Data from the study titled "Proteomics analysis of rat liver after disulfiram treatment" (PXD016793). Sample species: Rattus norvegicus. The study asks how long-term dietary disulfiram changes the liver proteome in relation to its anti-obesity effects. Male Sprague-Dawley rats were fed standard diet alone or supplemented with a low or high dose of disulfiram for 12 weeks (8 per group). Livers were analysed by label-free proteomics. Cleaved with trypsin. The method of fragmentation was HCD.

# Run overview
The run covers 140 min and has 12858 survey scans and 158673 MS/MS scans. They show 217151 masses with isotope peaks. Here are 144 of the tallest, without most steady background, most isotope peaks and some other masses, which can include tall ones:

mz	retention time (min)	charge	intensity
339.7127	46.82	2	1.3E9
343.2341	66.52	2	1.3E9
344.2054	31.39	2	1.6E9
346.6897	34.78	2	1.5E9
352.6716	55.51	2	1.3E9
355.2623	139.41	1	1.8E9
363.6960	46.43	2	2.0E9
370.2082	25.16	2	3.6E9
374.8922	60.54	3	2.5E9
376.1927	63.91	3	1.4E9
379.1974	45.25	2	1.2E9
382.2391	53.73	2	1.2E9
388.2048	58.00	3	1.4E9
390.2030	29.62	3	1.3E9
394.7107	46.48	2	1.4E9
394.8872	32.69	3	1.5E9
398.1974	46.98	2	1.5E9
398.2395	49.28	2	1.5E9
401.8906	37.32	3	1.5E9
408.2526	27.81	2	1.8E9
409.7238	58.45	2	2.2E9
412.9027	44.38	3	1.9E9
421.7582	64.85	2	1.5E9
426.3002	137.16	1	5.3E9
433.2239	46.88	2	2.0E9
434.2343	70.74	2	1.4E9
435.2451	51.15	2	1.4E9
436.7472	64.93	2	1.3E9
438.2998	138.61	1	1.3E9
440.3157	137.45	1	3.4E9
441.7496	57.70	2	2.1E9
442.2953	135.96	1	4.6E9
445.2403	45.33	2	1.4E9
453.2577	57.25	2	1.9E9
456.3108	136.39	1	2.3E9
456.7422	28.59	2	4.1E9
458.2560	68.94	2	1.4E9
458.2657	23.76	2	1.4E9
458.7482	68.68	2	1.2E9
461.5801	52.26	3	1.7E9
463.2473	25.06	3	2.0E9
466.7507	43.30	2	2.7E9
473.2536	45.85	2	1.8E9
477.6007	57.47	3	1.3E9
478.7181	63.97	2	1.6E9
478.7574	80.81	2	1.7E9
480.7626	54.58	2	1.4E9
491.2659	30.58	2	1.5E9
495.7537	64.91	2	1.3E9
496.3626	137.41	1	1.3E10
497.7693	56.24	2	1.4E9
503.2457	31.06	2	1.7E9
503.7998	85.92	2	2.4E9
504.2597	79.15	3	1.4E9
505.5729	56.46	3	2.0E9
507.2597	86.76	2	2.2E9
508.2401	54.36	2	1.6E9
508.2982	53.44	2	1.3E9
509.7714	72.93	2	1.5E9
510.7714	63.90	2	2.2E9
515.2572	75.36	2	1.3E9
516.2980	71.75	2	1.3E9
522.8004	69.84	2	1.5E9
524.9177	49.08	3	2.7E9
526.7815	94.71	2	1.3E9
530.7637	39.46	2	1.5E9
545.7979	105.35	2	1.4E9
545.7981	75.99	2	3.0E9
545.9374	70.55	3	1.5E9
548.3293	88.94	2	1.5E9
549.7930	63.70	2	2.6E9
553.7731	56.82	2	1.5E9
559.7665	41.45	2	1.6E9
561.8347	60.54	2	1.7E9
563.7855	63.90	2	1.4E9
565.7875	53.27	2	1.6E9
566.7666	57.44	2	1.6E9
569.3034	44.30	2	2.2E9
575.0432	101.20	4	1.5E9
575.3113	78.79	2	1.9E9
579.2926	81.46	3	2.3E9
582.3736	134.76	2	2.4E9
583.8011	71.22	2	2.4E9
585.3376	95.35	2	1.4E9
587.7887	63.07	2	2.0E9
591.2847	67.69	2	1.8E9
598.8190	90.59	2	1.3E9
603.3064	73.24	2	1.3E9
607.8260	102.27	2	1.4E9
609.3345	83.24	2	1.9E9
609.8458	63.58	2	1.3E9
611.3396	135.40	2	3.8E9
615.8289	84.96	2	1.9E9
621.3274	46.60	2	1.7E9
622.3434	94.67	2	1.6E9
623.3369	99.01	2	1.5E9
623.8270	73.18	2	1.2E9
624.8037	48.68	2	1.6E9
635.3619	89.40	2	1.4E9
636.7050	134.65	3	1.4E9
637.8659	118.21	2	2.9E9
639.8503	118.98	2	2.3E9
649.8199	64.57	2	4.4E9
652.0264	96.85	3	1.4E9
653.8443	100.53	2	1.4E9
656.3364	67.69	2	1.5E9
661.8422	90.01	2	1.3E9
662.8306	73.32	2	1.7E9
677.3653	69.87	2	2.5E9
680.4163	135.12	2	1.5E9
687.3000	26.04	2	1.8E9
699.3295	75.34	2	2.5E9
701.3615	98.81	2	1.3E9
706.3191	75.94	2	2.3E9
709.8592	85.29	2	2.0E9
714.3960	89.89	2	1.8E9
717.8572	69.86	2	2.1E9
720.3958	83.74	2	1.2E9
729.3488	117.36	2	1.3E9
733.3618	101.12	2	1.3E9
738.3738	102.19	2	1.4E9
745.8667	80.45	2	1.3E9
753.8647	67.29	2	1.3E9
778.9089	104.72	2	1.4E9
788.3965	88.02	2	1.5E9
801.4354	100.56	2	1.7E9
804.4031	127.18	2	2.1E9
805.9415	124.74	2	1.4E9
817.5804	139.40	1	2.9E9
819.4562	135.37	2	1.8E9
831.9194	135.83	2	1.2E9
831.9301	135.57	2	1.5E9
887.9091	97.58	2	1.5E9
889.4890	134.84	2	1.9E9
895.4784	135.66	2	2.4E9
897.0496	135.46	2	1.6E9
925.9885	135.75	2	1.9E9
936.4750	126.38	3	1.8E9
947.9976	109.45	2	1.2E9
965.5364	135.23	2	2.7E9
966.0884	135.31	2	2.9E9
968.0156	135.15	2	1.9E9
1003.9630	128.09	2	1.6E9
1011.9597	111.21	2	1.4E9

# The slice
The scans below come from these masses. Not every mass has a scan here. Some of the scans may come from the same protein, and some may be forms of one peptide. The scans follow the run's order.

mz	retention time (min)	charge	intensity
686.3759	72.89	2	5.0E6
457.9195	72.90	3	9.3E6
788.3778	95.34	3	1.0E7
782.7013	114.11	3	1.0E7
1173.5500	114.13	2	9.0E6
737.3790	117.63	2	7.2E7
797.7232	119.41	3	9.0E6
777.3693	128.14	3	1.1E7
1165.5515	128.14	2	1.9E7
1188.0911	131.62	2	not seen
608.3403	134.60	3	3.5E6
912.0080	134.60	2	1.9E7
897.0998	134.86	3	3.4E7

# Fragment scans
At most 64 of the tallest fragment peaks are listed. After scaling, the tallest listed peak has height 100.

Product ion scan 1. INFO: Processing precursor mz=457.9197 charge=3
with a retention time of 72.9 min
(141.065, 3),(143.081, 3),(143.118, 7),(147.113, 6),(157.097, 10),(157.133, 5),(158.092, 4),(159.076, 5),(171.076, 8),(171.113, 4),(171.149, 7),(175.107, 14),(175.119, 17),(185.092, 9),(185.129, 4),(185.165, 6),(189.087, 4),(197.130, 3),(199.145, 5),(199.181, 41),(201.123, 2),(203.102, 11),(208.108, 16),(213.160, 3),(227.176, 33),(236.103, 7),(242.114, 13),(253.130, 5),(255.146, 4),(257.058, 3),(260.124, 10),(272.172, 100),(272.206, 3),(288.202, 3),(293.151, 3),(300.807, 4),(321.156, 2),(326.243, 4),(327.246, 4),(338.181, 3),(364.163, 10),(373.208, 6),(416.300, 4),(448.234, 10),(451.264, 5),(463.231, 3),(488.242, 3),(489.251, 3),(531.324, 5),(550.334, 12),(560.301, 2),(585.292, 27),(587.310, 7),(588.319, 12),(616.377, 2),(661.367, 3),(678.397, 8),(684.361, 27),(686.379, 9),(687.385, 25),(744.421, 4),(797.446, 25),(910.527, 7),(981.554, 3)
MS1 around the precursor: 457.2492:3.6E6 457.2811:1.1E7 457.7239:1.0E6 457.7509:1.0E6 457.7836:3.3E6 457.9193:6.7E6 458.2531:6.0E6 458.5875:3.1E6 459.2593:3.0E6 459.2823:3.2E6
Peak identities:
  158.092 y1-NH3
  175.107 a2
  175.119 y1
  185.092 b2-H2O
  203.102 b2
  242.114 internal TSA-H2O
  260.124 internal TSA
  288.202 y2
  293.151 y4^2
  326.243 internal IIV
  373.208 internal TSAI
  448.234 y3
  585.292 y4
  684.361 y5
  797.446 y6
  910.527 y7
  981.554 y8
Peptide call: TTTSAIIVHC(cam)LR (0.99)
Source protein: Liver carboxylesterase 1F (Ces1f, Q64573) (or a close relative)

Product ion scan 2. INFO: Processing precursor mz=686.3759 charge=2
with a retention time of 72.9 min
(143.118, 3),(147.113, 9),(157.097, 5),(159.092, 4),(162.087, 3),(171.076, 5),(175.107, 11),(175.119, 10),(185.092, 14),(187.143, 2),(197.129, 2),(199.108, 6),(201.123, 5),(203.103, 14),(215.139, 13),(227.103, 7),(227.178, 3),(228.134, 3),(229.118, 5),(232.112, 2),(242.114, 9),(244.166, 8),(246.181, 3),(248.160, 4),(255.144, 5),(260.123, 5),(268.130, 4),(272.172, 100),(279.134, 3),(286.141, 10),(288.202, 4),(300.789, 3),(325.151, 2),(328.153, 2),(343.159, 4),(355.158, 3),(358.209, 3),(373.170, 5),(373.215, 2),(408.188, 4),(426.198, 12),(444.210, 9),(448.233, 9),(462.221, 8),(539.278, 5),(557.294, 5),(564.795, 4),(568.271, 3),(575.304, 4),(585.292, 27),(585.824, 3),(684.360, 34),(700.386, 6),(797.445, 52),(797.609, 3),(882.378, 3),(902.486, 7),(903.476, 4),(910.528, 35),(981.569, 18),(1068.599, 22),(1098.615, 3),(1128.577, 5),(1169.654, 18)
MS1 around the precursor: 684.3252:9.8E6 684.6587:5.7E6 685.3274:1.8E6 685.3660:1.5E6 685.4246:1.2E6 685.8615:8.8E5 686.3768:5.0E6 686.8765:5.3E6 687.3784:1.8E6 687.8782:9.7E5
Same neutral mass as scan 1, at another charge and at about the same time. The peaks in common include that scan's y1, y2, y3, y4, y5, y6, y7 and y8.
Peak identities:
  175.107 a2
  175.119 y1
  185.092 b2-H2O
  203.103 b2
  227.178 internal II
  242.114 internal TSA-H2O
  260.123 internal TSA
  286.141 b3-H2O
  288.202 y2
  373.170 b4-H2O
  444.210 b5-H2O
  448.233 y3
  462.221 b5
  557.294 b6-H2O
  568.271 y4-NH3
  575.304 b6
  585.292 y4
  684.360 y5
  797.445 y6
  910.528 y7
  981.569 y8
  1068.599 y9
  1169.654 y10
Peptide call: TTTSAIIVHC(cam)LR (0.99)
Source protein: Liver carboxylesterase 1F (Ces1f, Q64573) (or a close relative)

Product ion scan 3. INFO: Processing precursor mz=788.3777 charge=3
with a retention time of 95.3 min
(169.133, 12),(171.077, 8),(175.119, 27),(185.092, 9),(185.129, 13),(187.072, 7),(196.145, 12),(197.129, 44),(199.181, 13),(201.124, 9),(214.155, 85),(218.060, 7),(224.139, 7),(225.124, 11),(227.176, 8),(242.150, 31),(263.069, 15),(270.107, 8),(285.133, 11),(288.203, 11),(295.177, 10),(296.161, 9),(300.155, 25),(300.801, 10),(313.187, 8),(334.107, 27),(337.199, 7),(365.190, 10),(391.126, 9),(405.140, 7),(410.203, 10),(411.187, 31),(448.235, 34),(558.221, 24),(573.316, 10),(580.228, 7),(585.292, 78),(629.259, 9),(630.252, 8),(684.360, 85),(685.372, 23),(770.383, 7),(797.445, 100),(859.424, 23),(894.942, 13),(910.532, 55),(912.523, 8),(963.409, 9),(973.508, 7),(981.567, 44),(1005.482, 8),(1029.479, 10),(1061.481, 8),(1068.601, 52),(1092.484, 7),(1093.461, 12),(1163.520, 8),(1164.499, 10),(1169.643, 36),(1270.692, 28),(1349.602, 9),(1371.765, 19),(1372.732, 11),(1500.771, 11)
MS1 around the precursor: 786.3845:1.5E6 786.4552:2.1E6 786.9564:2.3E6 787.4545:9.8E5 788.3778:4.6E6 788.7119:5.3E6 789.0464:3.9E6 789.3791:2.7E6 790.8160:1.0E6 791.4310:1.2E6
Relative to scan 1, this peptide measures about 991.37 Da heavier. The peaks in common include that scan's y1, y2, y3, y4, y5, y6, y7 and y8.
Peak identities:
  175.119 y1
  185.129 internal IA
  187.072 internal AD
  199.181 internal II-CO
  214.155 a2
  218.060 internal GC(cam)
  224.139 b2-H2O
  225.124 b2-NH3
  227.176 internal II
  242.150 b2
  263.069 internal DM(ox)
  288.203 y2
  295.177 b3-H2O
  296.161 b3-NH3
  300.155 internal IAD
  313.187 b3
  334.107 internal ADM(ox)
  391.126 internal C(cam)ET
  410.203 b4-H2O
  411.187 b4-NH3
  448.235 y3
  558.221 b5-NH3
  585.292 y4
  629.259 b6-NH3
  684.360 y5
  797.445 y6
  859.424 y15^2
  894.942 y16^2
  910.532 y7
  981.567 y8
  1061.481 y19^2
  1068.601 y9
  1169.643 y10
  1270.692 y11
  1500.771 y13
Peptide call: QIADM(ox)AGC(cam)ETTTSAIIVHC(cam)LR (0.99)
Source protein: Liver carboxylesterase 1F (Ces1f, Q64573)

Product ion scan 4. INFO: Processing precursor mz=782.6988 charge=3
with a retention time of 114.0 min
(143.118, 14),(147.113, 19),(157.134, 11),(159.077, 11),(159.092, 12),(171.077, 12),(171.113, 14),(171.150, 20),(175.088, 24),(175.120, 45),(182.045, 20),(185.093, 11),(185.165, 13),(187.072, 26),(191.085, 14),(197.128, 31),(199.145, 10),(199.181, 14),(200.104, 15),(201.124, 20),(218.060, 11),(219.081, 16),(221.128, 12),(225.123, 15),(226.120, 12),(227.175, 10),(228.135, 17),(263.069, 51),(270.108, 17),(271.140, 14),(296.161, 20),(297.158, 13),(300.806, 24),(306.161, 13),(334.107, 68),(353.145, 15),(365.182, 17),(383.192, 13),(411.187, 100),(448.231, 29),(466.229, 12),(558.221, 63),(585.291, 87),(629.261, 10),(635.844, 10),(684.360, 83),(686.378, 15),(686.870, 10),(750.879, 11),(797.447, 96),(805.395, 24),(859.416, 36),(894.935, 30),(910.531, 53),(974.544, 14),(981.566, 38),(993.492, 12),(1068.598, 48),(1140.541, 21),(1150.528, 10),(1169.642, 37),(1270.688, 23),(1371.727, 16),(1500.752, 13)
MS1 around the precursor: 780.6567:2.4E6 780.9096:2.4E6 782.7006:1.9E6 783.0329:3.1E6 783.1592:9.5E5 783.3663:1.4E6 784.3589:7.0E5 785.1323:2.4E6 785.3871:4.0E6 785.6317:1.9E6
Against scan 3, this peptide measures about 17.04 Da lighter. The peaks in common include that scan's y6, y7, y8, y9, y10, y11, y15^2 and y16^2.
Peak identities:
  159.077 internal SA
  175.120 y1
  187.072 internal AD
  191.085 internal M(ox)A-CO
  197.128 a2
  199.181 internal II-CO
  218.060 internal GC(cam)
  219.081 internal M(ox)A
  225.123 b2
  227.175 internal II
  263.069 internal DM(ox)
  296.161 b3
  334.107 internal ADM(ox)
  383.192 a4
  411.187 b4
  448.231 y3
  558.221 b5
  585.291 y4
  629.261 b6
  635.844 y11^2
  684.360 y5
  686.378 y12^2
  797.447 y6
  859.416 y15^2
  894.935 y16^2
  910.531 y7
  981.566 y8
  1068.598 y9
  1169.642 y10
  1270.688 y11
  1371.727 y12
Peptide call: (pyro)-QIADM(ox)AGC(cam)ETTTSAIIVHC(cam)LR (0.99)
Source protein: Liver carboxylesterase 1F (Ces1f, Q64573)

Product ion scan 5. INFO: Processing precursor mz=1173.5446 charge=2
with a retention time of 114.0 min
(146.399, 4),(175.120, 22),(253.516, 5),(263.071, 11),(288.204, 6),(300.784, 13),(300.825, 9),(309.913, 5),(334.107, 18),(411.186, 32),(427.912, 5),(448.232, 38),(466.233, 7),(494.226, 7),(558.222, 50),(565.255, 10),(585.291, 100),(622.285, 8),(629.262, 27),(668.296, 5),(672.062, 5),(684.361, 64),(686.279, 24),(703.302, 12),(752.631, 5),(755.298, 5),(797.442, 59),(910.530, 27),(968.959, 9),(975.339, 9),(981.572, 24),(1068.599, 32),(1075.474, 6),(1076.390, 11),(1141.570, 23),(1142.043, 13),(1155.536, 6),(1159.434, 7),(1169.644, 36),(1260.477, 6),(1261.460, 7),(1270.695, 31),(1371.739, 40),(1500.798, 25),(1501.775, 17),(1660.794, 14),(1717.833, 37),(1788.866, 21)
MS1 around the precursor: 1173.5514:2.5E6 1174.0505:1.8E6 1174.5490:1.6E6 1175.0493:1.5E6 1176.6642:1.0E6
Same neutral mass as scan 4, in a different charge state and at about the same time. Shared peaks include scan 4's y5, y6, y7, y8, y9, y10, y11 and y12.
Peak identities:
  175.120 y1
  263.071 internal DM(ox)
  288.204 y2
  334.107 internal ADM(ox)
  411.186 b4
  448.232 y3
  494.226 b5-CH4SO
  558.222 b5
  585.291 y4
  622.285 b7-CH4SO
  629.262 b6
  684.361 y5
  686.279 b7
  797.442 y6
  910.530 y7
  975.339 b9
  981.572 y8
  1068.599 y9
  1076.390 b10
  1159.434 b11-H2O
  1169.644 y10
  1260.477 b12-H2O
  1261.460 b12-NH3
  1270.695 y11
  1371.739 y12
  1500.798 y13
  1660.794 y14
  1717.833 y15
  1788.866 y16
Peptide call: (pyro)-QIADM(ox)AGC(cam)ETTTSAIIVHC(cam)LR (0.99)
Source protein: Liver carboxylesterase 1F (Ces1f, Q64573)

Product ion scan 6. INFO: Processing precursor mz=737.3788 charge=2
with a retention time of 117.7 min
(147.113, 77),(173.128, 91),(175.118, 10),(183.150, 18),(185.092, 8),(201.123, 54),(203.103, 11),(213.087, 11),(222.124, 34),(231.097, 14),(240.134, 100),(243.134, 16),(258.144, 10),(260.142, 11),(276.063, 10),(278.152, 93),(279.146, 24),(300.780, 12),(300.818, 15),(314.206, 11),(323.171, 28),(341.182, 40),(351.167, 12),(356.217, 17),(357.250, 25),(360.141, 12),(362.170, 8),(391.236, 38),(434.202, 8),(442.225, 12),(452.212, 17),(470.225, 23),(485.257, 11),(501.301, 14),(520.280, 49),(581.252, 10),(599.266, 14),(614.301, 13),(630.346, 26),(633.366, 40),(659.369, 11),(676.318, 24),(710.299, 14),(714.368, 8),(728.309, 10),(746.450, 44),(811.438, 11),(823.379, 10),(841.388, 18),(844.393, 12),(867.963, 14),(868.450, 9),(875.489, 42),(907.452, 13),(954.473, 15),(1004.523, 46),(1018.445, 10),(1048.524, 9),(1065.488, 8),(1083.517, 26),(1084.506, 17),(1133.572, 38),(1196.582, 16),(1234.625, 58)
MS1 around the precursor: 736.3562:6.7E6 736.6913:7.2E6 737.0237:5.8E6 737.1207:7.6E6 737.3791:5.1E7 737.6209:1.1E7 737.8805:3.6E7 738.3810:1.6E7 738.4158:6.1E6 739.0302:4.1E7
Peak identities:
  147.113 y1
  203.103 internal TE-CO
  213.087 internal TE-H2O
  222.124 b2-H2O
  231.097 internal TE
  240.134 b2
  243.134 internal EL
  260.142 y2-H2O
  278.152 y2
  323.171 b3-H2O
  341.182 b3
  356.217 internal ELL
  360.141 internal TEE
  391.236 y3
  442.225 a4
  452.212 b4-H2O
  470.225 b4
  485.257 internal EELL
  520.280 y4
  581.252 b5-H2O
  599.266 b5
  633.366 y5
  710.299 b6-H2O
  728.309 b6
  746.450 y6
  823.379 b7-H2O
  841.388 b7
  875.489 y7
  954.473 b8
  1004.523 y8
  1083.517 b9
  1133.572 y9
  1234.625 y10
Peptide call: (pyro)-QKTEEELLEIMK (0.99)
Source protein: Liver carboxylesterase 1F (Ces1f, Q64573)

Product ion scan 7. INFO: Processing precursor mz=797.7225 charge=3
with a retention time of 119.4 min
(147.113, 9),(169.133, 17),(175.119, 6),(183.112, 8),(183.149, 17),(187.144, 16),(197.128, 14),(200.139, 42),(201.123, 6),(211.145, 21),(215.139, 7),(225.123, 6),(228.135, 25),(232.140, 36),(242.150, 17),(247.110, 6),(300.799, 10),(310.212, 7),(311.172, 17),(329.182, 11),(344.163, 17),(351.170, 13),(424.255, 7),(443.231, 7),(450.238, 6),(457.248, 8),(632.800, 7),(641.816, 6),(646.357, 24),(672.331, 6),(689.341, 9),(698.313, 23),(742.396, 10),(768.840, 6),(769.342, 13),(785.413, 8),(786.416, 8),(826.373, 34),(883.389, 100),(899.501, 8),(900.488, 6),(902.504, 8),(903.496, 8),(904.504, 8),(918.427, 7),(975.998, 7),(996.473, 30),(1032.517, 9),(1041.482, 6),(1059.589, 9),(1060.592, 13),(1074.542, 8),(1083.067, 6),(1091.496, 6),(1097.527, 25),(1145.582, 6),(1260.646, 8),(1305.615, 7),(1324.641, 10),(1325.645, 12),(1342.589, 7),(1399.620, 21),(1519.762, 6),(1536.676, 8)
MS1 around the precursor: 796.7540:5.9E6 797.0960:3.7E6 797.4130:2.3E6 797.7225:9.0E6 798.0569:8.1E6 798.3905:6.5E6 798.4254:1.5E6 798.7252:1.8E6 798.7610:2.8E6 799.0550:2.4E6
Peak identities:
  169.133 internal PV-CO
  175.119 y1
  183.149 a2
  187.144 internal TL-CO
  197.128 internal PV
  211.145 b2
  215.139 internal TL
  232.140 y2
  247.110 y4-NH3^2
  310.212 b3
  344.163 internal PVM(ox)
  443.231 internal PVM(ox)V
  457.248 b4
  689.341 b13-H2O^2
  698.313 y6
  742.396 b6
  768.840 y16^2
  769.342 y7
  826.373 y8
  883.389 y9
  918.427 y18^2
  996.473 y10
  1041.482 y20^2
  1097.527 y11
  1145.582 b11-H2O
  1342.589 y14
  1399.620 y15
  1536.676 y16
Peptide call: LPVM(ox)VWIHGGGMTLGGASTYDGR (0.99)
Source protein: Liver carboxylesterase 1F (Ces1f, Q64573)
Likely also present: NITLSLVANPSHLEAADPVVM(ox)GK [z=3] - y1 147.113, b2 228.135, b3 329.182, y3 351.170, y4 450.238, y6 646.357

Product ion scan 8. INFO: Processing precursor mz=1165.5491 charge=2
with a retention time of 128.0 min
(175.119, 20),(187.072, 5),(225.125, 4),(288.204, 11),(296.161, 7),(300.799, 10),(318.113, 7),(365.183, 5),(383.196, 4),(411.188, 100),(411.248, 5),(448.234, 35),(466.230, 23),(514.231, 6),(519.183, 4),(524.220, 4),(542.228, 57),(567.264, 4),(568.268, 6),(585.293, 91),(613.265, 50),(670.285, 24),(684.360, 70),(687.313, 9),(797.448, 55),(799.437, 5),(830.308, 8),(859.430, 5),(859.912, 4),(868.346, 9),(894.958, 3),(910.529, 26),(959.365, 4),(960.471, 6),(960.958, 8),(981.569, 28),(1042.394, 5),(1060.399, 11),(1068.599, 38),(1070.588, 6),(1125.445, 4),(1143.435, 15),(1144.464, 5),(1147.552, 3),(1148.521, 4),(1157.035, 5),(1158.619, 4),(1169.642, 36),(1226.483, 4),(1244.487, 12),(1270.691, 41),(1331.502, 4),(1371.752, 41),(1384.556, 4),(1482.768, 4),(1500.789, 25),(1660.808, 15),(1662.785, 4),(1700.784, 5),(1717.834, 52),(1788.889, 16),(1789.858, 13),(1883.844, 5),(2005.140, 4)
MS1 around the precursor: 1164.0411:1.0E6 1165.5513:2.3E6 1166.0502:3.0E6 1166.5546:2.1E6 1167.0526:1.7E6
Compared with scan 4, the neutral mass is about 15.99 Da lighter. Shared peaks include scan 4's y6, y7, y8, y9, y10, y11, y12 and y15^2. Moved by the same mass: that scan's b5 to 542.228, b6 to 613.265.
Peak identities:
  175.119 y1
  187.072 internal AD
  225.125 b2
  288.204 y2
  296.161 b3
  318.113 internal ADM
  383.196 a4
  411.188 b4
  448.234 y3
  514.231 a5
  524.220 b5-H2O
  542.228 b5
  568.268 y4-NH3
  585.293 y4
  613.265 b6
  670.285 b7
  684.360 y5
  797.448 y6
  830.308 b8
  859.430 y15^2
  910.529 y7
  959.365 b9
  960.471 y17^2
  981.569 y8
  1042.394 b10-H2O
  1060.399 b10
  1068.599 y9
  1143.435 b11-H2O
  1157.035 p-NH3^2
  1169.642 y10
  1244.487 b12-H2O
  1270.691 y11
  1371.752 y12
  1482.768 y13-H2O
  1500.789 y13
  1660.808 y14
  1700.784 y15-NH3
  1717.834 y15
  1788.889 y16
Peptide call: (pyro)-QIADMAGC(cam)ETTTSAIIVHC(cam)LR (0.99)
Source protein: Liver carboxylesterase 1F (Ces1f, Q64573)

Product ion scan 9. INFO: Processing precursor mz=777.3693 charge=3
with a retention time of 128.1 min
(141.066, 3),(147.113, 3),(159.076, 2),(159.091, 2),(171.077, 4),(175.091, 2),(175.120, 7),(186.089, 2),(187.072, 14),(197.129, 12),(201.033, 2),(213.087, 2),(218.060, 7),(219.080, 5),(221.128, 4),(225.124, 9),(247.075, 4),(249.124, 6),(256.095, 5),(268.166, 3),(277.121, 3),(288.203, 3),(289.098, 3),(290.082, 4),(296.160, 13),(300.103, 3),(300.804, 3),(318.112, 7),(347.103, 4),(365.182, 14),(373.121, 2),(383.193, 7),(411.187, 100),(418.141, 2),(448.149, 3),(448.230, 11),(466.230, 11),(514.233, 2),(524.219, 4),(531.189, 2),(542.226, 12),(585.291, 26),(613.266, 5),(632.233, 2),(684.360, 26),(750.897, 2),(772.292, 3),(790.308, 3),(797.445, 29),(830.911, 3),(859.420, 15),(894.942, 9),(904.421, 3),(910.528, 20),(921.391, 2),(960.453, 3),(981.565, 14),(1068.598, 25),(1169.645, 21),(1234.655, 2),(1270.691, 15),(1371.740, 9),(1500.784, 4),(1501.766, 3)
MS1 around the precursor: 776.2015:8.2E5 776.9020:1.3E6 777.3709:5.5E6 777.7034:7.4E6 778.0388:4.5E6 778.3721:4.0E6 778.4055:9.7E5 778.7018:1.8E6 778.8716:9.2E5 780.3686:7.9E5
Same neutral mass as scan 8, at another charge and at about the same time. Shared peaks include that scan's y8, y9, y10, y11, y12, y13, y15^2 and y17^2.
Peak identities:
  141.066 internal SA-H2O
  159.076 internal SA
  175.120 y1
  187.072 internal AD
  197.129 a2
  218.060 internal GC(cam)
  219.080 internal DM-CO
  225.124 b2
  247.075 internal DM
  268.166 a3
  288.203 y2
  289.098 internal AGC(cam)
  290.082 internal C(cam)E
  296.160 b3
  318.112 internal ADM
  347.103 internal GC(cam)E
  383.193 a4
  411.187 b4
  418.141 internal AGC(cam)E
  448.149 internal GC(cam)ET
  448.230 y3
  514.233 a5
  524.219 b5-H2O
  542.226 b5
  585.291 y4
  613.266 b6
  684.360 y5
  750.897 y13^2
  797.445 y6
  830.911 y14^2
  859.420 y15^2
  894.942 y16^2
  910.528 y7
  960.453 y17^2
  981.565 y8
  1068.598 y9
  1169.645 y10
  1270.691 y11
  1371.740 y12
  1500.784 y13
Peptide call: (pyro)-QIADMAGC(cam)ETTTSAIIVHC(cam)LR (0.99)
Source protein: Liver carboxylesterase 1F (Ces1f, Q64573)

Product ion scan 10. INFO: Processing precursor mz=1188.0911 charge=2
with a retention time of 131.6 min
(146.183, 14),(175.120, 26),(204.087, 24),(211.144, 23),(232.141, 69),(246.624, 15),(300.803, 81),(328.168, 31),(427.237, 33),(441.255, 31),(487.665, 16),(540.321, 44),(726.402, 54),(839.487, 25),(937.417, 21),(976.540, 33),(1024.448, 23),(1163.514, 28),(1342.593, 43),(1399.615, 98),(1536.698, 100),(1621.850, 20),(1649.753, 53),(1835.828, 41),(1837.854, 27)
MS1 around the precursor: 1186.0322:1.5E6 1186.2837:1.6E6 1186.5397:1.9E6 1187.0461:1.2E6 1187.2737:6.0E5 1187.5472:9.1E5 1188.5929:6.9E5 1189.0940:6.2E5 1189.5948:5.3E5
Against scan 7, the neutral mass is about 15.98 Da lighter. The peaks in common include that scan's b2, y1, y2, y14, y15 and y16. Moved by the same mass: scan 7's b6 to 726.402.
Peak identities:
  175.120 y1
  211.144 b2
  232.141 y2
  328.168 internal PVM
  427.237 internal PVMV
  441.255 b4
  540.321 b5
  726.402 b6
  839.487 b7
  976.540 b8
  1342.593 y14
  1399.615 y15
  1536.698 y16
  1649.753 y17
  1835.828 y18
Peptide call: LPVMVWIHGGGMTLGGASTYDGR (0.90)
Source protein: Liver carboxylesterase 1F (Ces1f, Q64573)

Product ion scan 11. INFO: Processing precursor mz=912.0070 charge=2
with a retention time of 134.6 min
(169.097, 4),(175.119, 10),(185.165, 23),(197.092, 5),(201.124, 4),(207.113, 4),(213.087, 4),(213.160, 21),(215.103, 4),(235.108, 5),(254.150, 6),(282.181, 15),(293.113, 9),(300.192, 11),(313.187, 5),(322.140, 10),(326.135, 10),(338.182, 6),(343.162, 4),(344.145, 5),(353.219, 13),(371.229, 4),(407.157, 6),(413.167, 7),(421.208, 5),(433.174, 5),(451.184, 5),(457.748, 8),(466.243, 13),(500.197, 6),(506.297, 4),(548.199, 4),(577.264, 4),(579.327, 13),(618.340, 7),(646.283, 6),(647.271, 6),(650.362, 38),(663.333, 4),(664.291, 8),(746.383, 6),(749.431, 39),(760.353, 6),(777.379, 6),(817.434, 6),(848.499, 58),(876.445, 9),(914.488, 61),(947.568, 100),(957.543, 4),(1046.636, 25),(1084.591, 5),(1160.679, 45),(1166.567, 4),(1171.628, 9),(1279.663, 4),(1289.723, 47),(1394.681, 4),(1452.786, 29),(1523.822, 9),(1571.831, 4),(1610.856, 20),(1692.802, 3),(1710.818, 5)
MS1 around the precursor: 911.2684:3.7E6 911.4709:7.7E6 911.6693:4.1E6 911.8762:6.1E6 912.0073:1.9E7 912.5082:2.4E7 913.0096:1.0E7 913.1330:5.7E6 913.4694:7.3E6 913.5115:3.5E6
Peak identities:
  175.119 y1
  185.165 a2
  201.124 internal LS
  207.113 internal AY-CO
  213.160 b2
  235.108 internal AY
  282.181 b3-H2O
  293.113 internal YE
  300.192 b3
  313.187 internal NVV
  322.140 internal SAY
  338.182 y2
  343.162 internal ENV
  353.219 b4-H2O
  371.229 b4
  407.157 internal YEN
  451.184 internal SAYE
  466.243 y3
  579.327 y4
  650.362 y5
  663.333 b6
  749.431 y6
  760.353 b7-NH3
  777.379 b7
  848.499 y7
  876.445 b8
  947.568 y8
  1046.636 y9
  1160.679 y10
  1289.723 y11
  1452.786 y12
  1523.822 y13
  1610.856 y14
Peptide call: VLSAYENVVVVAIQYR (0.99)
Source protein: Liver carboxylesterase 1F (Ces1f, Q64573) (or a close relative)

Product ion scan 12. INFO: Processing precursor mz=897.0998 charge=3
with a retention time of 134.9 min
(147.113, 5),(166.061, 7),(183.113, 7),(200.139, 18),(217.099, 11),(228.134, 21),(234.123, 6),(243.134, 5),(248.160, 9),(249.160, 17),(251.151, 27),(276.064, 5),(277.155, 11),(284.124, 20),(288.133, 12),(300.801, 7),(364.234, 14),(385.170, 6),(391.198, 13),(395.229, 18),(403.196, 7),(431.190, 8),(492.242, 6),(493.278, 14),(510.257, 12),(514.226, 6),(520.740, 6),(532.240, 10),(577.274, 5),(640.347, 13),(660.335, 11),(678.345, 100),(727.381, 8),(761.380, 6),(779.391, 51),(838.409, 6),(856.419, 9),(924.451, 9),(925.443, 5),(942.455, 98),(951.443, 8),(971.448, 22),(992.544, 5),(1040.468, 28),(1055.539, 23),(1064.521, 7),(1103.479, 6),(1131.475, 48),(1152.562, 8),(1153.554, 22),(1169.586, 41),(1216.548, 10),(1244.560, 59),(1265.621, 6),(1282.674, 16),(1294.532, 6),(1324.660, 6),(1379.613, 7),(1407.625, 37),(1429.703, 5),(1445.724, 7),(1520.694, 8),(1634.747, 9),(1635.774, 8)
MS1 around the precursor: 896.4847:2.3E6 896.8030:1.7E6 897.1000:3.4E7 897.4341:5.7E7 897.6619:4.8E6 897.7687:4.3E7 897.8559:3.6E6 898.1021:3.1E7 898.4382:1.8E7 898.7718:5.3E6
Peak identities:
  147.113 y1
  200.139 internal LN-CO
  228.134 internal LN
  243.134 internal LE
  248.160 y2
  249.160 internal LY-CO
  251.151 b2
  276.064 internal DC(cam)
  277.155 internal LY
  284.124 internal PAD
  364.234 b3
  385.170 internal TPAD
  391.198 internal YLN
  395.229 y3
  431.190 internal PADF
  492.242 y4-H2O
  493.278 b4
  510.257 y4
  532.240 internal PADFT
  640.347 b5
  660.335 y6-H2O
  678.345 y6
  727.381 b6
  761.380 y7-H2O
  779.391 y7
  838.409 b7-H2O
  856.419 b7
  924.451 y8-H2O
  942.455 y8
  971.448 b8
  1055.539 y9
  1103.479 a9
  1131.475 b9
  1152.562 y10-NH3
  1169.586 y10
  1244.560 b10
  1282.674 y11
  1407.625 b11
  1445.724 y12
  1520.694 b12
  1634.747 b13
Peptide call: IHLEFSEDC(cam)LYLNIYTPADFTK (0.99)
Source protein: Liver carboxylesterase 1F (Ces1f, Q64573)

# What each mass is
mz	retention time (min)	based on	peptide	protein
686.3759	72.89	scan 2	TTTSAIIVHC(cam)LR	Ces1f (or a close relative)
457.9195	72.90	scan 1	TTTSAIIVHC(cam)LR	Ces1f (or a close relative)
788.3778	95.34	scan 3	QIADM(ox)AGC(cam)ETTTSAIIVHC(cam)LR	Ces1f
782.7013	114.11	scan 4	(pyro)-QIADM(ox)AGC(cam)ETTTSAIIVHC(cam)LR	Ces1f
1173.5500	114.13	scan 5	(pyro)-QIADM(ox)AGC(cam)ETTTSAIIVHC(cam)LR	Ces1f
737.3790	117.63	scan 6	(pyro)-QKTEEELLEIMK	Ces1f
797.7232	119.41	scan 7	LPVM(ox)VWIHGGGMTLGGASTYDGR	Ces1f
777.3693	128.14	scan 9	(pyro)-QIADMAGC(cam)ETTTSAIIVHC(cam)LR	Ces1f
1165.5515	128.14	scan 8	(pyro)-QIADMAGC(cam)ETTTSAIIVHC(cam)LR	Ces1f
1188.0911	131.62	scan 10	LPVMVWIHGGGMTLGGASTYDGR	Ces1f
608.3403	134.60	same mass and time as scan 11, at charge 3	VLSAYENVVVVAIQYR	Ces1f (or a close relative)
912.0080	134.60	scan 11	VLSAYENVVVVAIQYR	Ces1f (or a close relative)
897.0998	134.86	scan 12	IHLEFSEDC(cam)LYLNIYTPADFTK	Ces1f

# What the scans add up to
- Scans 1, 2, 3, 4, 5, 6, 7, 8, 9, 10, 11 and 12: 6 peptides of Liver carboxylesterase 1F (Ces1f, Q64573). These scans cover residues 108-129, 133-171 and 266-298 of its 561 residues. 2 of the peptides could also come from a close relative.